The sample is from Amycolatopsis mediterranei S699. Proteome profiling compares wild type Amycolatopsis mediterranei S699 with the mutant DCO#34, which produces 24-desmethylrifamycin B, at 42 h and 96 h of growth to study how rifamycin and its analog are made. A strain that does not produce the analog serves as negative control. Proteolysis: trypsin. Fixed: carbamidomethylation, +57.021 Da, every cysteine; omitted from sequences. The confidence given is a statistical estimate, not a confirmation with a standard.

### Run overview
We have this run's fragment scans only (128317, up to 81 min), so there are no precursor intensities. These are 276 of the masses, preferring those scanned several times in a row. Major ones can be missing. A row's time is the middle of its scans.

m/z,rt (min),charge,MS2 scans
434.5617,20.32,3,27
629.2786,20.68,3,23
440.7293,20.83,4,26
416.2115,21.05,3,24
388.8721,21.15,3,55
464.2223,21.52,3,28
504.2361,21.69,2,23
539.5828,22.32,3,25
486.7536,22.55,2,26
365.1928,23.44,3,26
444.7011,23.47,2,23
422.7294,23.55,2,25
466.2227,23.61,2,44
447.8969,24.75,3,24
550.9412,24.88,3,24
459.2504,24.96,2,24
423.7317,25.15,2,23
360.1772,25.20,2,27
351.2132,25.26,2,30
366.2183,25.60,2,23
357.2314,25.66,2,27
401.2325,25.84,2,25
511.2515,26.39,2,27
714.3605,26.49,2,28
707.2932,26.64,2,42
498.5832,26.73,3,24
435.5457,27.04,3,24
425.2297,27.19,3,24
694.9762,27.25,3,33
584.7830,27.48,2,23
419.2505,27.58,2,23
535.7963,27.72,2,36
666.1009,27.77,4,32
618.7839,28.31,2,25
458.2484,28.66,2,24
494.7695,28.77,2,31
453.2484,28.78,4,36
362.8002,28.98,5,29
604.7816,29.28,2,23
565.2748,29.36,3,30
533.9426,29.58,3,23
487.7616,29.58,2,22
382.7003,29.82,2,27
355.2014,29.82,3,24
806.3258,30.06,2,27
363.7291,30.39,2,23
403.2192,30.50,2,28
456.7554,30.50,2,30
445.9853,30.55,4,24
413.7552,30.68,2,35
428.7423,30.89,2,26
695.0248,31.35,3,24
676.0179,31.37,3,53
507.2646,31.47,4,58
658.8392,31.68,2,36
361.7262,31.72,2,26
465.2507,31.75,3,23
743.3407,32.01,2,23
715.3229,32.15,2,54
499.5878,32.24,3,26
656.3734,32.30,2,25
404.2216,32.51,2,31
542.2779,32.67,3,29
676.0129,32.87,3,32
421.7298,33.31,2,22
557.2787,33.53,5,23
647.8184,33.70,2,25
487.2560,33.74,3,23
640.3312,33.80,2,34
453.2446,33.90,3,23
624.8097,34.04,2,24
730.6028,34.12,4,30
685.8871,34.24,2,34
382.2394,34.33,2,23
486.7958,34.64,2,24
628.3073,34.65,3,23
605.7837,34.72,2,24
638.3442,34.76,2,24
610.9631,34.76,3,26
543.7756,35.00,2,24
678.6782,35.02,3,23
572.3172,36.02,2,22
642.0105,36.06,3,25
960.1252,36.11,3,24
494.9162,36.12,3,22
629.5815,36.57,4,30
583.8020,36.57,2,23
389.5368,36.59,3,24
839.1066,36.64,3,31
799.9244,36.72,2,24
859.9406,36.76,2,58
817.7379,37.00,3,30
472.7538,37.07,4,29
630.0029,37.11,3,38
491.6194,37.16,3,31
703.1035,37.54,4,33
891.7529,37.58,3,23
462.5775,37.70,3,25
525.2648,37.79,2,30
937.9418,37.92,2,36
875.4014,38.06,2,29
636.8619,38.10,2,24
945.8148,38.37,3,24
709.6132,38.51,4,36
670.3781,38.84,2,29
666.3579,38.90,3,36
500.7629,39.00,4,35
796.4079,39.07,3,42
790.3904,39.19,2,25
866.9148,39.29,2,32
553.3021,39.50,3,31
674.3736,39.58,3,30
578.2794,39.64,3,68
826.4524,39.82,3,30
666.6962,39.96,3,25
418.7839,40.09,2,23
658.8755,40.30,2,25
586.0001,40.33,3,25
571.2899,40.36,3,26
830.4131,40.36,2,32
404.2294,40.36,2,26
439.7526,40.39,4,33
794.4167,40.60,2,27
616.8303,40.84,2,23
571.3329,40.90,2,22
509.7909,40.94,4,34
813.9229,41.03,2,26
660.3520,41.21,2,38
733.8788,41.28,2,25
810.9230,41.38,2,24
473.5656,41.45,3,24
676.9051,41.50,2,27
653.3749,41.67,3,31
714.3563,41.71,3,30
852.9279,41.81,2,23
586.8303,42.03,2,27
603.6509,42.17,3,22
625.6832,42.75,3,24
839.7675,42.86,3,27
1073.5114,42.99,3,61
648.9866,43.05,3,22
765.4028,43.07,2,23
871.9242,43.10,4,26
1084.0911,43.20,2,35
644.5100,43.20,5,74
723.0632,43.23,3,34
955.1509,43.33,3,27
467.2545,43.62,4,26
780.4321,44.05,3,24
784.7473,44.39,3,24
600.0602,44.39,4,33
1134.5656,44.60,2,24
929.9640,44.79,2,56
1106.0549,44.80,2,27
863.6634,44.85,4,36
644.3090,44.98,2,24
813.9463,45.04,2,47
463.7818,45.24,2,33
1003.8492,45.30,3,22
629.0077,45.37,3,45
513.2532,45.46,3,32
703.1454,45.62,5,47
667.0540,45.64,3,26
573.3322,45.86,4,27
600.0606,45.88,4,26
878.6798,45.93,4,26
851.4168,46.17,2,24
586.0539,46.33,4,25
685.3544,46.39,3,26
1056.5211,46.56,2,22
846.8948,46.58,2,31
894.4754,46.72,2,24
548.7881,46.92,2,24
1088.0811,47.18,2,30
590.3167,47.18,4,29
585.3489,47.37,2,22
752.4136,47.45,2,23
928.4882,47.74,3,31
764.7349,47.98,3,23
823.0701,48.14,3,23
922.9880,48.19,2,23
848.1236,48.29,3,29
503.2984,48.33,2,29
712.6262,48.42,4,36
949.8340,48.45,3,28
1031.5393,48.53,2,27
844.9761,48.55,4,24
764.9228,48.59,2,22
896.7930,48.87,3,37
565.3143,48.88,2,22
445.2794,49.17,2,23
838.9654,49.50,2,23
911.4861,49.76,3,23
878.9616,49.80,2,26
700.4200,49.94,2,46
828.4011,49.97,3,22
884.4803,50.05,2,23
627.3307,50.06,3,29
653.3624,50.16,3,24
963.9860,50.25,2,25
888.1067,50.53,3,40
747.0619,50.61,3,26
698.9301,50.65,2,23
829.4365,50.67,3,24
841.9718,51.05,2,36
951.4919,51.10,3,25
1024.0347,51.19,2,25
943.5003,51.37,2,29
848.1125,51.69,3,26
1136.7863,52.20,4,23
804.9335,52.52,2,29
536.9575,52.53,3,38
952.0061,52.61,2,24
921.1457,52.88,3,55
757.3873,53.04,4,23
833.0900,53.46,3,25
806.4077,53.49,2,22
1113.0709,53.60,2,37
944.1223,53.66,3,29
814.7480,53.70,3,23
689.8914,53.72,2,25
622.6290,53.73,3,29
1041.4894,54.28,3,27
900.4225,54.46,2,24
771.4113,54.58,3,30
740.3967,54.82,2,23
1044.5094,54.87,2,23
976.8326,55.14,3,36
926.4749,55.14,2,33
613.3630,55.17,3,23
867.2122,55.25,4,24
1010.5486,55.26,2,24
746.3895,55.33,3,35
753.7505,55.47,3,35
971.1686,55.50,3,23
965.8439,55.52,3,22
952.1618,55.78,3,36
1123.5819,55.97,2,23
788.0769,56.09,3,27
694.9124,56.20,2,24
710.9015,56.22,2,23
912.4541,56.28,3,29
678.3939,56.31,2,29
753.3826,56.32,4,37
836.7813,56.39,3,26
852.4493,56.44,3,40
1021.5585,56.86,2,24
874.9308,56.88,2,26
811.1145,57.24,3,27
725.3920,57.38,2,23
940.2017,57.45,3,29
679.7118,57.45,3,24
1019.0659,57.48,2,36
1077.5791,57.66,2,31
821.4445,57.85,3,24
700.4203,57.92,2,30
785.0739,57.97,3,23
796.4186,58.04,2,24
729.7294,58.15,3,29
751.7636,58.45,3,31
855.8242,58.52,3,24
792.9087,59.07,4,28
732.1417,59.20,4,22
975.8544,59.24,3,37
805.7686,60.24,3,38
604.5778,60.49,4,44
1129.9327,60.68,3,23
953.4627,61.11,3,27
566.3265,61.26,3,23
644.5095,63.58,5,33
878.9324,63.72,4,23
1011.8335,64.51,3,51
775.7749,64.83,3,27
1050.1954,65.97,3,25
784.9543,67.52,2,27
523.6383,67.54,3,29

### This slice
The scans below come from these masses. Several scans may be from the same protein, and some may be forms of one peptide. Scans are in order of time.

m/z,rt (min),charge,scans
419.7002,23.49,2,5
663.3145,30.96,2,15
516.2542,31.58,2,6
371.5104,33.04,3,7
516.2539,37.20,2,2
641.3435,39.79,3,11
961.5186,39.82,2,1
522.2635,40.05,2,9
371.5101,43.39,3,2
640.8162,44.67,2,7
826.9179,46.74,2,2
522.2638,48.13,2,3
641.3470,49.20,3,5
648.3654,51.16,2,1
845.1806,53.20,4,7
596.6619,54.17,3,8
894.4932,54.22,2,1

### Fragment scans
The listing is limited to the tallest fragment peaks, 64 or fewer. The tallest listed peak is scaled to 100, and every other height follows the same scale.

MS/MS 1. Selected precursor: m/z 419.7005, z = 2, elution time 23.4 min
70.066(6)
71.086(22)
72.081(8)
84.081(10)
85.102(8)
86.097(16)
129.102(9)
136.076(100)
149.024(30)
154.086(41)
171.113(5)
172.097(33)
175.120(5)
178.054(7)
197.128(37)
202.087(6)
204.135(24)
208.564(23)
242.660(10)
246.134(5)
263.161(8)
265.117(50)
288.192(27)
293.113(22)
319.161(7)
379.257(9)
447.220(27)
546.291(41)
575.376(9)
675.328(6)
Annotated peaks: {"136.076": "Y immonium", "265.117": "a2", "546.291": "y6", "447.220": "y5", "204.135": "y2", "293.113": "b2", "84.081": "K-NH3 immonium", "129.102": "y1-H2O", "72.081": "V immonium", "319.161": "y3", "675.328": "y7"}
Candidate sequences:
- YEVGADGK (confidence 99%)
Protein: Aminopeptidase N (RAM_34975, A0A9R0P384)

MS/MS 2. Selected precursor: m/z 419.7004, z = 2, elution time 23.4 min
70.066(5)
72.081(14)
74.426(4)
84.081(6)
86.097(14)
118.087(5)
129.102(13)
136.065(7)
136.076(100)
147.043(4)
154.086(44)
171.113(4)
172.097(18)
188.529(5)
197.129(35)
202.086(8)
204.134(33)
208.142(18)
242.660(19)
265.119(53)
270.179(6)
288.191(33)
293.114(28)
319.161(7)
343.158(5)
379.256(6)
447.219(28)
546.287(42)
Same precursor as scan 1 and at about the same time. Recurring here: scan 1's b2, y2, y3, y5 and y6.
Annotated peaks: {"136.076": "Y immonium", "265.119": "a2", "546.287": "y6", "204.134": "y2", "447.219": "y5", "293.114": "b2", "72.081": "V immonium", "129.102": "y1-H2O", "319.161": "y3", "84.081": "K-NH3 immonium", "343.158": "VGAD internal"}
Candidate sequences:
- YEVGADGK (confidence 99%)
Protein: Aminopeptidase N (RAM_34975, A0A9R0P384)

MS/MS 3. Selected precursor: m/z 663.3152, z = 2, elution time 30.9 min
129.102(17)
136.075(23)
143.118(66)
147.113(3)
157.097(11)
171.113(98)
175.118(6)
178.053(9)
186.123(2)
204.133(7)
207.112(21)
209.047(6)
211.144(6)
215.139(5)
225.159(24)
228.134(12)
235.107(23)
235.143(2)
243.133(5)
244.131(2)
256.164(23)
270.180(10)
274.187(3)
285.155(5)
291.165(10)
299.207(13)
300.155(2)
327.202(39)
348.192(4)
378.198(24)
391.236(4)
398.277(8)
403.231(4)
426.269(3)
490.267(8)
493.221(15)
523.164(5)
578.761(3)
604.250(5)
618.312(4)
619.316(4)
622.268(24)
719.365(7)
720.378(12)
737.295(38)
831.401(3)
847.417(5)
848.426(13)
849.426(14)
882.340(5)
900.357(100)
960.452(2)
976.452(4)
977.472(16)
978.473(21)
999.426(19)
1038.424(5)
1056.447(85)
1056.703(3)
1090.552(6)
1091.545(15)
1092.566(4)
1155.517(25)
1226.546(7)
Annotated peaks: {"900.357": "y8", "171.113": "b2", "1056.447": "y10", "143.118": "a2", "327.202": "b4", "737.295": "y7", "1155.517": "y11", "622.268": "y6", "378.198": "y4", "136.075": "Y immonium", "256.164": "VGV internal", "999.426": "y9", "129.102": "y1-H2O", "493.221": "y5", "299.207": "a4", "228.134": "AVG internal", "157.097": "VG internal", "291.165": "y3", "270.180": "b3", "398.277": "a5", "204.133": "y2", "1226.546": "y12", "523.164": "YDED internal", "882.340": "y8-H2O", "604.250": "y6-H2O", "426.269": "b5", "147.113": "y1", "186.123": "y2-H2O"}
Candidate sequences:
- VAVGVYDEDSSGK (confidence 99%)
Protein: Aminopeptidase N (RAM_34975, A0A9R0P384)

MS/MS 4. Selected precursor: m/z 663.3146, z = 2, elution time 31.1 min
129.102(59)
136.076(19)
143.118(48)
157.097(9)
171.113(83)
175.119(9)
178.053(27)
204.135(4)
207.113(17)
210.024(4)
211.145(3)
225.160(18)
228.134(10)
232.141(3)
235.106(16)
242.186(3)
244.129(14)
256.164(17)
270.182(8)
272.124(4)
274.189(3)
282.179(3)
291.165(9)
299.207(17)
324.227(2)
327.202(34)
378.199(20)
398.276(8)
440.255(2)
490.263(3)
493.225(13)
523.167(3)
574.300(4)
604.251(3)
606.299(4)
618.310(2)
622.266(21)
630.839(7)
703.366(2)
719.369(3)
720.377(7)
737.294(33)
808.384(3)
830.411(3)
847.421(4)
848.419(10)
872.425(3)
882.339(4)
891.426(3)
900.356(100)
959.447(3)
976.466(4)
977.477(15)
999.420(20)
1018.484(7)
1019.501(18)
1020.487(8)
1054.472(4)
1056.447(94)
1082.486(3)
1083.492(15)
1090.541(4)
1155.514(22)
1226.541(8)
The same precursor as scan 3 and at about the same time. The peaks in common include that scan's y5, y6, y7, y8, y9, y10, y11 and y12.
Annotated peaks: {"900.356": "y8", "1056.447": "y10", "171.113": "b2", "129.102": "y1-H2O", "143.118": "a2", "327.202": "b4", "737.294": "y7", "1155.514": "y11", "622.266": "y6", "999.420": "y9", "378.199": "y4", "136.076": "Y immonium", "256.164": "VGV internal", "299.207": "a4", "493.225": "y5", "228.134": "AVG internal", "291.165": "y3", "157.097": "VG internal", "1226.541": "y12", "270.182": "b3", "204.135": "y2", "882.339": "y8-H2O", "242.186": "a3", "604.251": "y6-H2O", "523.167": "YDED internal"}
Candidate sequences:
- VAVGVYDEDSSGK (confidence 99%)
Protein: Aminopeptidase N (RAM_34975, A0A9R0P384)

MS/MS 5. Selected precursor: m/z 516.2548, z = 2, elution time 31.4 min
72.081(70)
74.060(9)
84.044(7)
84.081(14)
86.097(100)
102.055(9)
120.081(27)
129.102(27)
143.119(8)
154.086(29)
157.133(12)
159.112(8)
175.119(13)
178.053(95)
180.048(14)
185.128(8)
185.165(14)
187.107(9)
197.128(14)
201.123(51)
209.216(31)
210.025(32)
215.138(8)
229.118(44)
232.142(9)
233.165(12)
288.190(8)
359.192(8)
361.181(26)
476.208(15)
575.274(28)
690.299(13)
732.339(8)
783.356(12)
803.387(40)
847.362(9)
Annotated peaks: {"86.097": "L/I immonium", "72.081": "V immonium", "201.123": "a2", "229.118": "b2", "803.387": "y7", "575.274": "y5", "361.181": "y3", "476.208": "y4", "690.299": "y6", "175.119": "y1", "102.055": "E immonium", "84.044": "E-H2O immonium"}
Candidate sequences:
- VELDVDGER (confidence 99%)
Protein: Aminopeptidase N (RAM_34975, A0A9R0P384)

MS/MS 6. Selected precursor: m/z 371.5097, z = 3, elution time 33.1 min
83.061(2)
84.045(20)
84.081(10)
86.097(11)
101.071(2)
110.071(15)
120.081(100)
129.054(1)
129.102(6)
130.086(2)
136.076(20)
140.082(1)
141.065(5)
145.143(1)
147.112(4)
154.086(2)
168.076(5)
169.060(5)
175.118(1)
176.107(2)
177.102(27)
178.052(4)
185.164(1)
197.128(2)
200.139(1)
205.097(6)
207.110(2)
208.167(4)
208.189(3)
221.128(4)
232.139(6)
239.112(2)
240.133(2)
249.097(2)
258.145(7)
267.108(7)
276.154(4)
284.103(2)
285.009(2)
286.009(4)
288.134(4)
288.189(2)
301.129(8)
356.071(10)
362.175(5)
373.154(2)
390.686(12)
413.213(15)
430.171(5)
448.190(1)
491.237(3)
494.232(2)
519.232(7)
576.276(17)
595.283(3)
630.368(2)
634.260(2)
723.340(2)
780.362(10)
Annotated peaks: {"120.081": "F immonium", "177.102": "GF-CO internal", "136.076": "Y immonium", "84.045": "E-H2O immonium", "576.276": "y4", "413.213": "y3", "110.071": "H immonium", "390.686": "y6++", "84.081": "K-NH3 immonium", "780.362": "y6", "301.129": "YH internal", "267.108": "HE internal", "519.232": "b5-H2O", "258.145": "y2-H2O", "205.097": "GF internal", "129.102": "y1-H2O", "169.060": "b2-NH3", "168.076": "b2-H2O", "362.175": "y5++", "430.171": "YHE internal", "276.154": "y2", "147.112": "y1", "101.071": "a1", "723.340": "y5", "130.086": "y1-NH3", "239.112": "HE-CO internal", "207.110": "y3++", "249.097": "HE-H2O internal"}
Candidate sequences:
- QGFGFYHEK (confidence 99%)
Protein: Aminopeptidase N (RAM_34975, A0A9R0P384)

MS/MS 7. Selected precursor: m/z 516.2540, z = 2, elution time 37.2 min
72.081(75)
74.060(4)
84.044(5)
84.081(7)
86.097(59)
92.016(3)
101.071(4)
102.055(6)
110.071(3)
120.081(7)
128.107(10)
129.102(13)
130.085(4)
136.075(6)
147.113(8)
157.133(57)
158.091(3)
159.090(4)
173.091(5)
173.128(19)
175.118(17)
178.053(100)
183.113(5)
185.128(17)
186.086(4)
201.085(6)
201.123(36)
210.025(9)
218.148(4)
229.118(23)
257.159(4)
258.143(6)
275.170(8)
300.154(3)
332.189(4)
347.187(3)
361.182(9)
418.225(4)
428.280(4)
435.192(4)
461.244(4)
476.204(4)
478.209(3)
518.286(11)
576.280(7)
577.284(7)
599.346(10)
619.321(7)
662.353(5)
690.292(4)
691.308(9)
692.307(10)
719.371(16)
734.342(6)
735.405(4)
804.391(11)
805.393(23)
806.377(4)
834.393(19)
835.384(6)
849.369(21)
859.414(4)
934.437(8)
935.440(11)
The same precursor as scan 5, but 6 min later. The peaks in common include that scan's b2, y1, y3 and y4.
Annotated peaks: {"72.081": "V immonium", "86.097": "L/I immonium", "201.123": "a2", "229.118": "b2", "175.118": "y1", "361.182": "y3", "102.055": "E immonium", "84.044": "E-H2O immonium", "476.204": "y4", "158.091": "y1-NH3"}
Candidate sequences:
- VELDVDGER (confidence 99%)
Protein: Aminopeptidase N (RAM_34975, A0A9R0P384)
Probably mixed in: ALDDGTWQK (2+), giving y1 147.113, b2 185.128, y2 275.170, b3 300.154, y5 619.321, y6 734.342, y7 849.369

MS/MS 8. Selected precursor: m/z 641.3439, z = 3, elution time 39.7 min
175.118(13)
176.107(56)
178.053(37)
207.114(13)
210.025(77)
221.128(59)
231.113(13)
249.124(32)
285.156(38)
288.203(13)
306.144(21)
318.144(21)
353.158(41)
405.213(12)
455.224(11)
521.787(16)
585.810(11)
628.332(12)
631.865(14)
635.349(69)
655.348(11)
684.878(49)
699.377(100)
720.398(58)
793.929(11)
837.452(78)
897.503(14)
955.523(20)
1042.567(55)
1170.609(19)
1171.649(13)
Annotated peaks: {"699.377": "y7", "837.452": "y17++", "635.349": "y13++", "221.128": "a2", "720.398": "y15++", "1042.567": "y11", "684.878": "y14++", "249.124": "b2", "318.144": "b3-H2O", "306.144": "SFA internal", "955.523": "y10", "1170.609": "y12", "521.787": "y11++", "288.203": "y2", "175.118": "y1", "231.113": "b2-H2O", "405.213": "SFAV internal", "585.810": "y12++", "793.929": "y16++"}
Candidate sequences:
- FTSFAVVQSGAKPGAGELR (confidence 99%)
Protein: Aminopeptidase N (RAM_34975, A0A9R0P384)

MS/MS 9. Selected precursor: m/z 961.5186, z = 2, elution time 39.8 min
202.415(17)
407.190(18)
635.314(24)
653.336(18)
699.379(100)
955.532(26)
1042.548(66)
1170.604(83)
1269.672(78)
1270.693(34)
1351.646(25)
The same neutral mass as scan 8, at another charge and at about the same time. The peaks in common include that scan's y7, y10, y11 and y12.
Annotated peaks: {"699.379": "y7", "1170.604": "y12", "1269.672": "y13", "1042.548": "y11", "955.532": "y10", "635.314": "b6-H2O", "653.336": "b6", "407.190": "TSFA internal"}
Candidate sequences:
- FTSFAVVQSGAKPGAGELR (confidence 90%)
Protein: Aminopeptidase N (RAM_34975, A0A9R0P384)

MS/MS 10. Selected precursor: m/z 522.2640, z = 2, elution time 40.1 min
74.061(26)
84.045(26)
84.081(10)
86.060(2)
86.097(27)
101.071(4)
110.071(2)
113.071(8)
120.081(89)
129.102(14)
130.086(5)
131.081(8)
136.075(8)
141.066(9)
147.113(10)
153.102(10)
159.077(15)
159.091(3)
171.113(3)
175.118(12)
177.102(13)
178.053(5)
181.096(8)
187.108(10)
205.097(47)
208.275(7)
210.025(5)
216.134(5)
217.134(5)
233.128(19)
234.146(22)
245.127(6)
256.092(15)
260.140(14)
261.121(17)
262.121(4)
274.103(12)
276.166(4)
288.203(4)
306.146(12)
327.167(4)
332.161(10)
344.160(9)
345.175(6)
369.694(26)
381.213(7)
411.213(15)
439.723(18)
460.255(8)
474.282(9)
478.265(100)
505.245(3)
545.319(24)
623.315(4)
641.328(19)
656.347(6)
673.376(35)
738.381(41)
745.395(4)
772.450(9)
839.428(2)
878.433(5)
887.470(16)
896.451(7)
Annotated peaks: {"478.265": "y4", "120.081": "F immonium", "205.097": "b2", "738.381": "y6", "369.694": "y6++", "74.061": "T immonium", "234.146": "y2", "233.128": "PY-CO internal", "641.328": "y5", "439.723": "y8-H2O++", "261.121": "PY internal", "159.077": "GT internal", "411.213": "y7-H2O++", "129.102": "y1-H2O", "177.102": "a2", "306.146": "b3", "147.113": "y1", "84.081": "K-NH3 immonium", "332.161": "PFS internal", "141.066": "GT-H2O internal", "136.075": "Y immonium", "131.081": "GT-CO internal", "460.255": "y4-H2O", "896.451": "y8", "381.213": "y3", "245.127": "PF internal", "217.134": "PF-CO internal", "878.433": "y8-H2O", "130.086": "y1-NH3", "216.134": "y2-H2O", "623.315": "y5-H2O", "505.245": "PYPF internal", "839.428": "y7"}
Candidate sequences:
- FGTPYPFSK (confidence 99%)
Protein: Aminopeptidase N (RAM_34975, A0A9R0P384)

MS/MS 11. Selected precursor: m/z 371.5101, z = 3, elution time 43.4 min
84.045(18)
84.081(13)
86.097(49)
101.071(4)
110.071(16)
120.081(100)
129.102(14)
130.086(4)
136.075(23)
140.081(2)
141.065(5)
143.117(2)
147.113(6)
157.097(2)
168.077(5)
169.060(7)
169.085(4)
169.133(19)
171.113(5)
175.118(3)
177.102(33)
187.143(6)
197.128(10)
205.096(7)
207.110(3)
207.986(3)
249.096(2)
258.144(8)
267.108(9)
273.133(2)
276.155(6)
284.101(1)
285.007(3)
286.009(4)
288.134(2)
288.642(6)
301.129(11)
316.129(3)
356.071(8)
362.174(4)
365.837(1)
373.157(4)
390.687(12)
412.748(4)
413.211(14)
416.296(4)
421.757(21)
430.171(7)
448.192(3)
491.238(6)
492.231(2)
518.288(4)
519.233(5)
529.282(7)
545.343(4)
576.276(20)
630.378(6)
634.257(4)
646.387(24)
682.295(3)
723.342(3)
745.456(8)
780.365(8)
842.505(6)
Same precursor as scan 6, but 10 min later. Recurring here: that scan's y2, y3, y3++, y4, y5, y5++, y6 and y6++.
Annotated peaks: {"120.081": "F immonium", "177.102": "GF-CO internal", "136.075": "Y immonium", "576.276": "y4", "84.045": "E-H2O immonium", "110.071": "H immonium", "129.102": "y1-H2O", "413.211": "y3", "84.081": "K-NH3 immonium", "390.687": "y6++", "301.129": "YH internal", "267.108": "HE internal", "780.365": "y6", "258.144": "y2-H2O", "169.060": "b2-NH3", "430.171": "YHE internal", "205.096": "GF internal", "147.113": "y1", "288.642": "y4++", "276.155": "y2", "519.233": "b5-H2O", "168.077": "b2-H2O", "101.071": "a1", "362.174": "y5++", "130.086": "y1-NH3", "723.342": "y5", "207.110": "y3++", "316.129": "b3-NH3", "682.295": "b6-H2O", "273.133": "YH-CO internal", "249.096": "HE-H2O internal", "365.837": "p-NH3+++"}
Candidate sequences:
- QGFGFYHEK (confidence 99%)
Protein: Aminopeptidase N (RAM_34975, A0A9R0P384)
Probably mixed in: LGVPVTELRK (3+), giving b2 171.113, y3 416.296, y5 646.387, y6 745.456, y7 842.505

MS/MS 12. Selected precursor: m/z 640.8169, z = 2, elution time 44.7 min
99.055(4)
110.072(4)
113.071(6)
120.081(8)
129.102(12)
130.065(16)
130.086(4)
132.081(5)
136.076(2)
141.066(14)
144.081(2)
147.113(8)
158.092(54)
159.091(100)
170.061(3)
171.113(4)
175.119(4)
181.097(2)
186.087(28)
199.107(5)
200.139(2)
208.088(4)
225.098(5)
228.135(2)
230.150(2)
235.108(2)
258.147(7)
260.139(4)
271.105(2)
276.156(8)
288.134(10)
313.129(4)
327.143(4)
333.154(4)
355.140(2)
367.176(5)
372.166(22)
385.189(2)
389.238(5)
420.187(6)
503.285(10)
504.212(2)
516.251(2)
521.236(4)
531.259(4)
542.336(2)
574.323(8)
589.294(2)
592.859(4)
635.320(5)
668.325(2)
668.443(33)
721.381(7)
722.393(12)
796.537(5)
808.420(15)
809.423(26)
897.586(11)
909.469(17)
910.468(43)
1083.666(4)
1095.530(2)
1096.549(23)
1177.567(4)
Annotated peaks: {"159.091": "W immonium", "158.092": "a2", "186.087": "b2", "372.166": "b3", "909.469": "y8", "808.420": "y7", "129.102": "y1-H2O", "503.285": "y4", "288.134": "WT internal", "574.323": "y5", "147.113": "y1", "276.156": "y2", "120.081": "F immonium", "721.381": "y6", "258.147": "y2-H2O", "420.187": "SFAN internal", "389.238": "y3", "260.139": "WT-CO internal", "130.086": "y1-NH3", "333.154": "FAN internal", "1095.530": "y9", "355.140": "b3-NH3", "235.108": "SF internal", "228.135": "NI internal", "200.139": "NI-CO internal"}
Candidate sequences:
- NAWTSFANIEK (confidence 99%)
Protein: Aminopeptidase N (RAM_34975, A0A9R0P384)

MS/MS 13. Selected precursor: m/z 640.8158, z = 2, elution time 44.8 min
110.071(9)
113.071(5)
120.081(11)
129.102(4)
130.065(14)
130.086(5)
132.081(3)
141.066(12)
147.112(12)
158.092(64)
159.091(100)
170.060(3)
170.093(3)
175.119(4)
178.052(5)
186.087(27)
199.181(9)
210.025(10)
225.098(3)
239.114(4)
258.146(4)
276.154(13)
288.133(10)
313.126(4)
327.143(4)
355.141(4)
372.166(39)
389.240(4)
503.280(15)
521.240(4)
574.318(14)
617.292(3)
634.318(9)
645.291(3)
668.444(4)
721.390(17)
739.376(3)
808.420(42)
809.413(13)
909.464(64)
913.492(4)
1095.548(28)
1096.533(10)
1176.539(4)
The same precursor as scan 12 and at about the same time. Shared peaks include scan 12's y2, y3, y4, y5, y6, y7, y8 and y9.
Annotated peaks: {"159.091": "W immonium", "158.092": "a2", "909.464": "y8", "808.420": "y7", "372.166": "b3", "1095.548": "y9", "186.087": "b2", "721.390": "y6", "503.280": "y4", "574.318": "y5", "276.154": "y2", "147.112": "y1", "120.081": "F immonium", "288.133": "WT internal", "130.086": "y1-NH3", "355.141": "b3-NH3", "129.102": "y1-H2O", "389.240": "y3", "258.146": "y2-H2O"}
Candidate sequences:
- NAWTSFANIEK (confidence 99%)
Protein: Aminopeptidase N (RAM_34975, A0A9R0P384)

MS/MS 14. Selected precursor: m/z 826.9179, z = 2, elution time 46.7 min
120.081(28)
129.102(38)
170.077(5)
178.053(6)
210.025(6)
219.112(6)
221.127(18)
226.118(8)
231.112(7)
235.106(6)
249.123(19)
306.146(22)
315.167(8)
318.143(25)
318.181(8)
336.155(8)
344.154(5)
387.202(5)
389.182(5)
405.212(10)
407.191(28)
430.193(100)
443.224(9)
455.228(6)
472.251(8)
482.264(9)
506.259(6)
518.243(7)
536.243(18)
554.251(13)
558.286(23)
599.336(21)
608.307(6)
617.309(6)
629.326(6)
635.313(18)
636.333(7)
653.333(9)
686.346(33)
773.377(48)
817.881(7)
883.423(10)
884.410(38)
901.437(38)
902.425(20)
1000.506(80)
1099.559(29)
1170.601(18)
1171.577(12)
Compared with scan 8, the neutral mass is about 269.19 Da lighter. Recurring here: that scan's b2. Moved by the same mass: that scan's y7 to 430.193 (y5 here), y10 to 686.346 (y8 here), y11 to 773.377 (y9 here), y12 to 901.437 (y10 here).
Annotated peaks: {"430.193": "y5", "1000.506": "y11", "773.377": "y9", "901.437": "y10", "884.410": "y10-NH3", "686.346": "y8", "120.081": "F immonium", "407.191": "TSFA internal", "318.143": "b3-H2O", "558.286": "y6", "306.146": "SFA internal", "249.123": "b2", "635.313": "b6-H2O", "221.127": "a2", "1170.601": "y13", "536.243": "b5-H2O", "883.423": "y10-H2O", "405.212": "SFAV internal", "653.333": "b6", "318.181": "FAV internal", "315.167": "VQS internal", "336.155": "b3", "226.118": "PGA internal", "231.112": "b2-H2O", "629.326": "y7", "219.112": "FA internal", "235.106": "SF internal", "344.154": "QSGA internal"}
Candidate sequences:
- FTSFAVVQSGAKPGAGE (confidence 99%)
Protein: Aminopeptidase N (RAM_34975, A0A9R0P384)

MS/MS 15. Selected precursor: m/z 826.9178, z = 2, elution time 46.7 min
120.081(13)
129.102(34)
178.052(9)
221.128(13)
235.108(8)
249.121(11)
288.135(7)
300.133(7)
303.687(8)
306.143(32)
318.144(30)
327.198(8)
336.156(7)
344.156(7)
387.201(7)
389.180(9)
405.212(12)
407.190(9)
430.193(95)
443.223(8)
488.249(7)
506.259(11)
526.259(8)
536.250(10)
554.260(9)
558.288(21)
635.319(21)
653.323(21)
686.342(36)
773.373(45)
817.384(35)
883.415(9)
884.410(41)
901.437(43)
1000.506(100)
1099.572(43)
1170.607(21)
The same precursor as scan 14 and at about the same time. Recurring here: that scan's b6, y5, y6, y8, y9, y10, y11 and y13.
Annotated peaks: {"1000.506": "y11", "430.193": "y5", "773.373": "y9", "901.437": "y10", "1099.572": "y12", "884.410": "y10-NH3", "686.342": "y8", "306.143": "SFA internal", "318.144": "b3-H2O", "635.319": "b6-H2O", "653.323": "b6", "1170.607": "y13", "558.288": "y6", "120.081": "F immonium", "221.128": "a2", "405.212": "SFAV internal", "249.121": "b2", "536.250": "b5-H2O", "407.190": "TSFA internal", "554.260": "b5", "883.415": "y10-H2O", "235.108": "SF internal", "344.156": "QSGA internal", "336.156": "b3", "288.135": "SFA-H2O internal"}
Candidate sequences:
- FTSFAVVQSGAKPGAGE (confidence 99%)
Protein: Aminopeptidase N (RAM_34975, A0A9R0P384)

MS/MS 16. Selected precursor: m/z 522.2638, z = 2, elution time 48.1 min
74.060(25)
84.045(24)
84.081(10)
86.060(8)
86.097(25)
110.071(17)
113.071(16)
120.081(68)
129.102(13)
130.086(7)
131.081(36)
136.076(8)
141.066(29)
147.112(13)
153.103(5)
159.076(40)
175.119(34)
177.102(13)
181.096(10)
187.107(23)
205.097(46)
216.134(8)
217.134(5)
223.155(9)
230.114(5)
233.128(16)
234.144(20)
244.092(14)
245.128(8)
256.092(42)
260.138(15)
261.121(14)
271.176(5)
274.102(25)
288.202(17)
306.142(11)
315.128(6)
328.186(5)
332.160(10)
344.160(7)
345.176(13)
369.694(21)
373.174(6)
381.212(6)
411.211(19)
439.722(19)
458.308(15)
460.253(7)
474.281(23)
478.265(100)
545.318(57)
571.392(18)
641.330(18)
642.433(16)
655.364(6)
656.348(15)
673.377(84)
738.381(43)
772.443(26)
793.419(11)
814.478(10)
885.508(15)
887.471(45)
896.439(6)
Same precursor as scan 10, but 8 min later. Shared peaks include scan 10's b3, y1, y2, y3, y4, y5, y6 and y6++.
Annotated peaks: {"478.265": "y4", "120.081": "F immonium", "205.097": "b2", "738.381": "y6", "74.060": "T immonium", "369.694": "y6++", "234.144": "y2", "411.211": "y7-H2O++", "439.722": "y8-H2O++", "641.330": "y5", "177.102": "a2", "129.102": "y1-H2O", "147.112": "y1", "306.142": "b3", "332.160": "PFS internal", "84.081": "K-NH3 immonium", "216.134": "y2-H2O", "136.076": "Y immonium", "460.253": "y4-H2O", "130.086": "y1-NH3", "381.212": "y3"}
Candidate sequences:
- FGTPYPFSK (confidence 99%)
Protein: Aminopeptidase N (RAM_34975, A0A9R0P384)

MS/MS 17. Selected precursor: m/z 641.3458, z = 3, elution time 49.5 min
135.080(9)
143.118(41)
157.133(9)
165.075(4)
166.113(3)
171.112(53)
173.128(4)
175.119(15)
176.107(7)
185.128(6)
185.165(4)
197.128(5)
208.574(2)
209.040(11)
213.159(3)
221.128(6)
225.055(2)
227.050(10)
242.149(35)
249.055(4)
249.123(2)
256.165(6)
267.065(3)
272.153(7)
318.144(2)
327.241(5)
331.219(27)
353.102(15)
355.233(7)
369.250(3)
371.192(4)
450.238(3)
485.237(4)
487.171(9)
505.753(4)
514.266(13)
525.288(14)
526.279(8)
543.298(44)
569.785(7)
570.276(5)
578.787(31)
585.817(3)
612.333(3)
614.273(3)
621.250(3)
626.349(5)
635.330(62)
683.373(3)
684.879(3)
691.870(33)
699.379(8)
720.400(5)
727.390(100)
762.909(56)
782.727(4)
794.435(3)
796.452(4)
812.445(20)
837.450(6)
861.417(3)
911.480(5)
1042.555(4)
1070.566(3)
Same precursor as scan 8, but 10 min later. Shared peaks include scan 8's b2, y1, y7, y11, y12++, y14++, y15++ and y17++.
Annotated peaks: {"635.330": "p-H2O+++", "175.119": "y1", "699.379": "y7", "837.450": "y17++", "221.128": "a2", "720.400": "y15++", "626.349": "y13-H2O++", "1042.555": "y11", "585.817": "y12++", "684.879": "y14++", "318.144": "b3-H2O", "249.123": "b2"}
Candidate sequences:
- FTSFAVVQSGAKPGAGELR (confidence 90%)
Protein: Aminopeptidase N (RAM_34975, A0A9R0P384)

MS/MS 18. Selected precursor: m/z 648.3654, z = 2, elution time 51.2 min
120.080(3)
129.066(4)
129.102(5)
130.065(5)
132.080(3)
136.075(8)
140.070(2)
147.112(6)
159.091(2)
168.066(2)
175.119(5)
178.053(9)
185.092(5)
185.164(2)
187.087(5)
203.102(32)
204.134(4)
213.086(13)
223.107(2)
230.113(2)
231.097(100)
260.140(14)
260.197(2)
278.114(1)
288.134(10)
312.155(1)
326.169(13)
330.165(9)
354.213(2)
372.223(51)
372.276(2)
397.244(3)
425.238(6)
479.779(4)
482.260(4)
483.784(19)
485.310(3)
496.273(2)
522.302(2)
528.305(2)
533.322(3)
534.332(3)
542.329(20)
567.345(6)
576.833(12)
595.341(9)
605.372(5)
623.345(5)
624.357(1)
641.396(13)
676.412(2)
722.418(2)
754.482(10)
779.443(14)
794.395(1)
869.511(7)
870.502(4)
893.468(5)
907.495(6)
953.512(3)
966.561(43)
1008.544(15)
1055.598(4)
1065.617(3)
Annotated peaks: {"231.097": "b2", "372.223": "y4", "966.561": "y10", "203.102": "a2", "542.329": "y6", "483.784": "y10++", "641.396": "y7", "213.086": "b2-H2O", "326.169": "EVP internal", "754.482": "y8", "330.165": "b3", "595.341": "PDLVGL internal", "869.511": "y9", "147.112": "y1", "425.238": "VPDL internal", "129.102": "y1-H2O", "129.066": "AG internal", "482.260": "PDLVG internal", "204.134": "y2", "485.310": "y5", "533.322": "y11++", "354.213": "y4-H2O", "312.155": "b3-H2O"}
Candidate sequences:
- TEVPDLVGLPAGK (confidence 99%)
Protein: Aminopeptidase N (RAM_34975, A0A9R0P384)

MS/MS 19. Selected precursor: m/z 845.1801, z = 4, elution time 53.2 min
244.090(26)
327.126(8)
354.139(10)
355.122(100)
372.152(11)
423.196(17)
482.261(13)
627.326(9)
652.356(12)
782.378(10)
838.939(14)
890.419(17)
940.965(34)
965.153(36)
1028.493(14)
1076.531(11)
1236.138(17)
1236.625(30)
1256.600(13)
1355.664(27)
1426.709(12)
Annotated peaks: {"355.122": "b3-NH3", "965.153": "y27+++", "1355.664": "y12", "244.090": "b2", "1236.138": "y23++", "423.196": "PSTH internal", "1028.493": "y9", "838.939": "y15++", "482.261": "y4", "1256.600": "y11", "1426.709": "y13", "652.356": "y6", "372.152": "b3", "782.378": "y14++", "354.139": "b3-H2O"}
Candidate sequences:
- QDQLPSTHPIAADIVDLHAVEVNFDGITYAK (confidence 90%)
Protein: Aminopeptidase N (RAM_34975, A0A9R0P384)

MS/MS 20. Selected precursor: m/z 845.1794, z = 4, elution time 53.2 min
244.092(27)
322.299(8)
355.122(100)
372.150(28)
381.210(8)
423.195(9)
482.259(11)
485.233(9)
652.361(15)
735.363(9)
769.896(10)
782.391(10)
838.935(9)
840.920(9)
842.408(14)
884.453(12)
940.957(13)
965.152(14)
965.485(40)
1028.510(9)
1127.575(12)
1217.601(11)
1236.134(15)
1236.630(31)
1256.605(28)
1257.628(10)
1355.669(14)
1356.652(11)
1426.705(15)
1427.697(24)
The same precursor as scan 19 and at about the same time. The peaks in common include scan 19's y9, y11, y12, y13, y14++, y15++, y23++ and y27+++.
Annotated peaks: {"355.122": "b3-NH3", "965.485": "y27+++ 13C", "1236.630": "y23++ 13C", "372.150": "b3", "1256.605": "y11", "244.092": "b2", "1427.697": "y13 13C", "1236.134": "y23++", "1426.705": "y13", "652.361": "y6", "1355.669": "y12", "965.152": "y27+++", "842.408": "b16-H2O++", "1127.575": "y10", "482.259": "y4", "1356.652": "b13-H2O", "782.391": "y14++", "423.195": "PSTH internal", "840.920": "p-NH3++++", "735.363": "b14-H2O++", "1028.510": "y9", "838.935": "y15++", "485.233": "b4", "381.210": "y3"}
Candidate sequences:
- QDQLPSTHPIAADIVDLHAVEVNFDGITYAK (confidence 90%)
Protein: Aminopeptidase N (RAM_34975, A0A9R0P384)

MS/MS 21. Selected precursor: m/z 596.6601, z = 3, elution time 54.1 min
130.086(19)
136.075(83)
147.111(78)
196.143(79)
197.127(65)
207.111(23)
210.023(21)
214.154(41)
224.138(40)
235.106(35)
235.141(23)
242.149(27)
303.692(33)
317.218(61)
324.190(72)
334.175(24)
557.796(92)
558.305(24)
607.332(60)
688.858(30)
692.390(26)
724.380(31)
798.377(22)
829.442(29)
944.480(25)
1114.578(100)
Annotated peaks: {"1114.578": "y10", "557.796": "y10++", "136.075": "Y immonium", "147.111": "y1", "324.190": "b3-NH3", "317.218": "y3", "607.332": "y11++", "214.154": "a2", "224.138": "b2-H2O", "235.106": "AY internal", "724.380": "y13++", "688.858": "y12++", "829.442": "y7", "242.149": "b2", "692.390": "y6", "944.480": "y8", "334.175": "VAY internal", "207.111": "AY-CO internal", "130.086": "y1-NH3"}
Candidate sequences:
- QLVAYVGLDHFLDGLK (confidence 99%)
Protein: Aminopeptidase N (RAM_34975, A0A9R0P384)

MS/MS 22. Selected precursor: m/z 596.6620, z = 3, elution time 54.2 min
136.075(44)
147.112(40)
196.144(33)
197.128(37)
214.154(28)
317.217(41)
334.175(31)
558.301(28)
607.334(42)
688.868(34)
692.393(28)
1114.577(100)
Same precursor as scan 21 and at about the same time. The peaks in common include that scan's y1, y3, y6, y10, y11++ and y12++.
Annotated peaks: {"1114.577": "y10", "136.075": "Y immonium", "607.334": "y11++", "317.217": "y3", "147.112": "y1", "688.868": "y12++", "334.175": "VAY internal", "214.154": "a2", "558.301": "b5-NH3", "692.393": "y6"}
Candidate sequences:
- QLVAYVGLDHFLDGLK (confidence 90%)
Protein: Aminopeptidase N (RAM_34975, A0A9R0P384)

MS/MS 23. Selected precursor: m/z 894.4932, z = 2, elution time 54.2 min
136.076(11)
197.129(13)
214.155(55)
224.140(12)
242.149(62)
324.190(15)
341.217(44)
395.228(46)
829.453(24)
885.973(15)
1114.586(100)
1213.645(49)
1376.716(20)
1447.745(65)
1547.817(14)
Same neutral mass as scan 21, at another charge and at about the same time. The peaks in common include that scan's b2, y7 and y10.
Annotated peaks: {"1114.586": "y10", "1447.745": "y13", "242.149": "b2", "214.155": "a2", "1213.645": "y11", "395.228": "b4-NH3", "341.217": "b3", "829.453": "y7", "1376.716": "y12", "885.973": "p-NH3++", "324.190": "b3-NH3", "224.140": "b2-H2O", "136.076": "Y immonium"}
Candidate sequences:
- QLVAYVGLDHFLDGLK (confidence 90%)
Protein: Aminopeptidase N (RAM_34975, A0A9R0P384)

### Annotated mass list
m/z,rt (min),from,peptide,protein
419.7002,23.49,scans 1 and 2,YEVGADGK,Aminopeptidase N (A0A9R0P384)
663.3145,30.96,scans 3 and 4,VAVGVYDEDSSGK,Aminopeptidase N (A0A9R0P384)
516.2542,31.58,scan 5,VELDVDGER,Aminopeptidase N (A0A9R0P384)
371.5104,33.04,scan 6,QGFGFYHEK,Aminopeptidase N (A0A9R0P384)
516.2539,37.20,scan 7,VELDVDGER,Aminopeptidase N (A0A9R0P384)
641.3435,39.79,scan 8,FTSFAVVQSGAKPGAGELR,Aminopeptidase N (A0A9R0P384)
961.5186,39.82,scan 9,FTSFAVVQSGAKPGAGELR,Aminopeptidase N (A0A9R0P384)
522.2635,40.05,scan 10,FGTPYPFSK,Aminopeptidase N (A0A9R0P384)
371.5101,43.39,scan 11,QGFGFYHEK,Aminopeptidase N (A0A9R0P384)
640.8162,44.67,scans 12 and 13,NAWTSFANIEK,Aminopeptidase N (A0A9R0P384)
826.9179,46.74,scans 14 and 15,FTSFAVVQSGAKPGAGE,Aminopeptidase N (A0A9R0P384)
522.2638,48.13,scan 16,FGTPYPFSK,Aminopeptidase N (A0A9R0P384)
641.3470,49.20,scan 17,FTSFAVVQSGAKPGAGELR,Aminopeptidase N (A0A9R0P384)
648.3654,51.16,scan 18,TEVPDLVGLPAGK,Aminopeptidase N (A0A9R0P384)
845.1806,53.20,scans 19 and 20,QDQLPSTHPIAADIVDLHAVEVNFDGITYAK,Aminopeptidase N (A0A9R0P384)
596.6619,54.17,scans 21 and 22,QLVAYVGLDHFLDGLK,Aminopeptidase N (A0A9R0P384)
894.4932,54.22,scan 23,QLVAYVGLDHFLDGLK,Aminopeptidase N (A0A9R0P384)

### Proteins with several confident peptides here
- Scans 1, 2, 3, 4, 5, 6, 7, 8, 9, 10, 11, 12, 13, 14, 15, 16, 17, 18, 19, 20, 21, 22 and 23: 11 peptides of Aminopeptidase N (RAM_34975, A0A9R0P384). These scans cover residues 242-259, 347-357, 363-393, 400-415, 463-489, 493-505 and 512-533 of its 855 residues.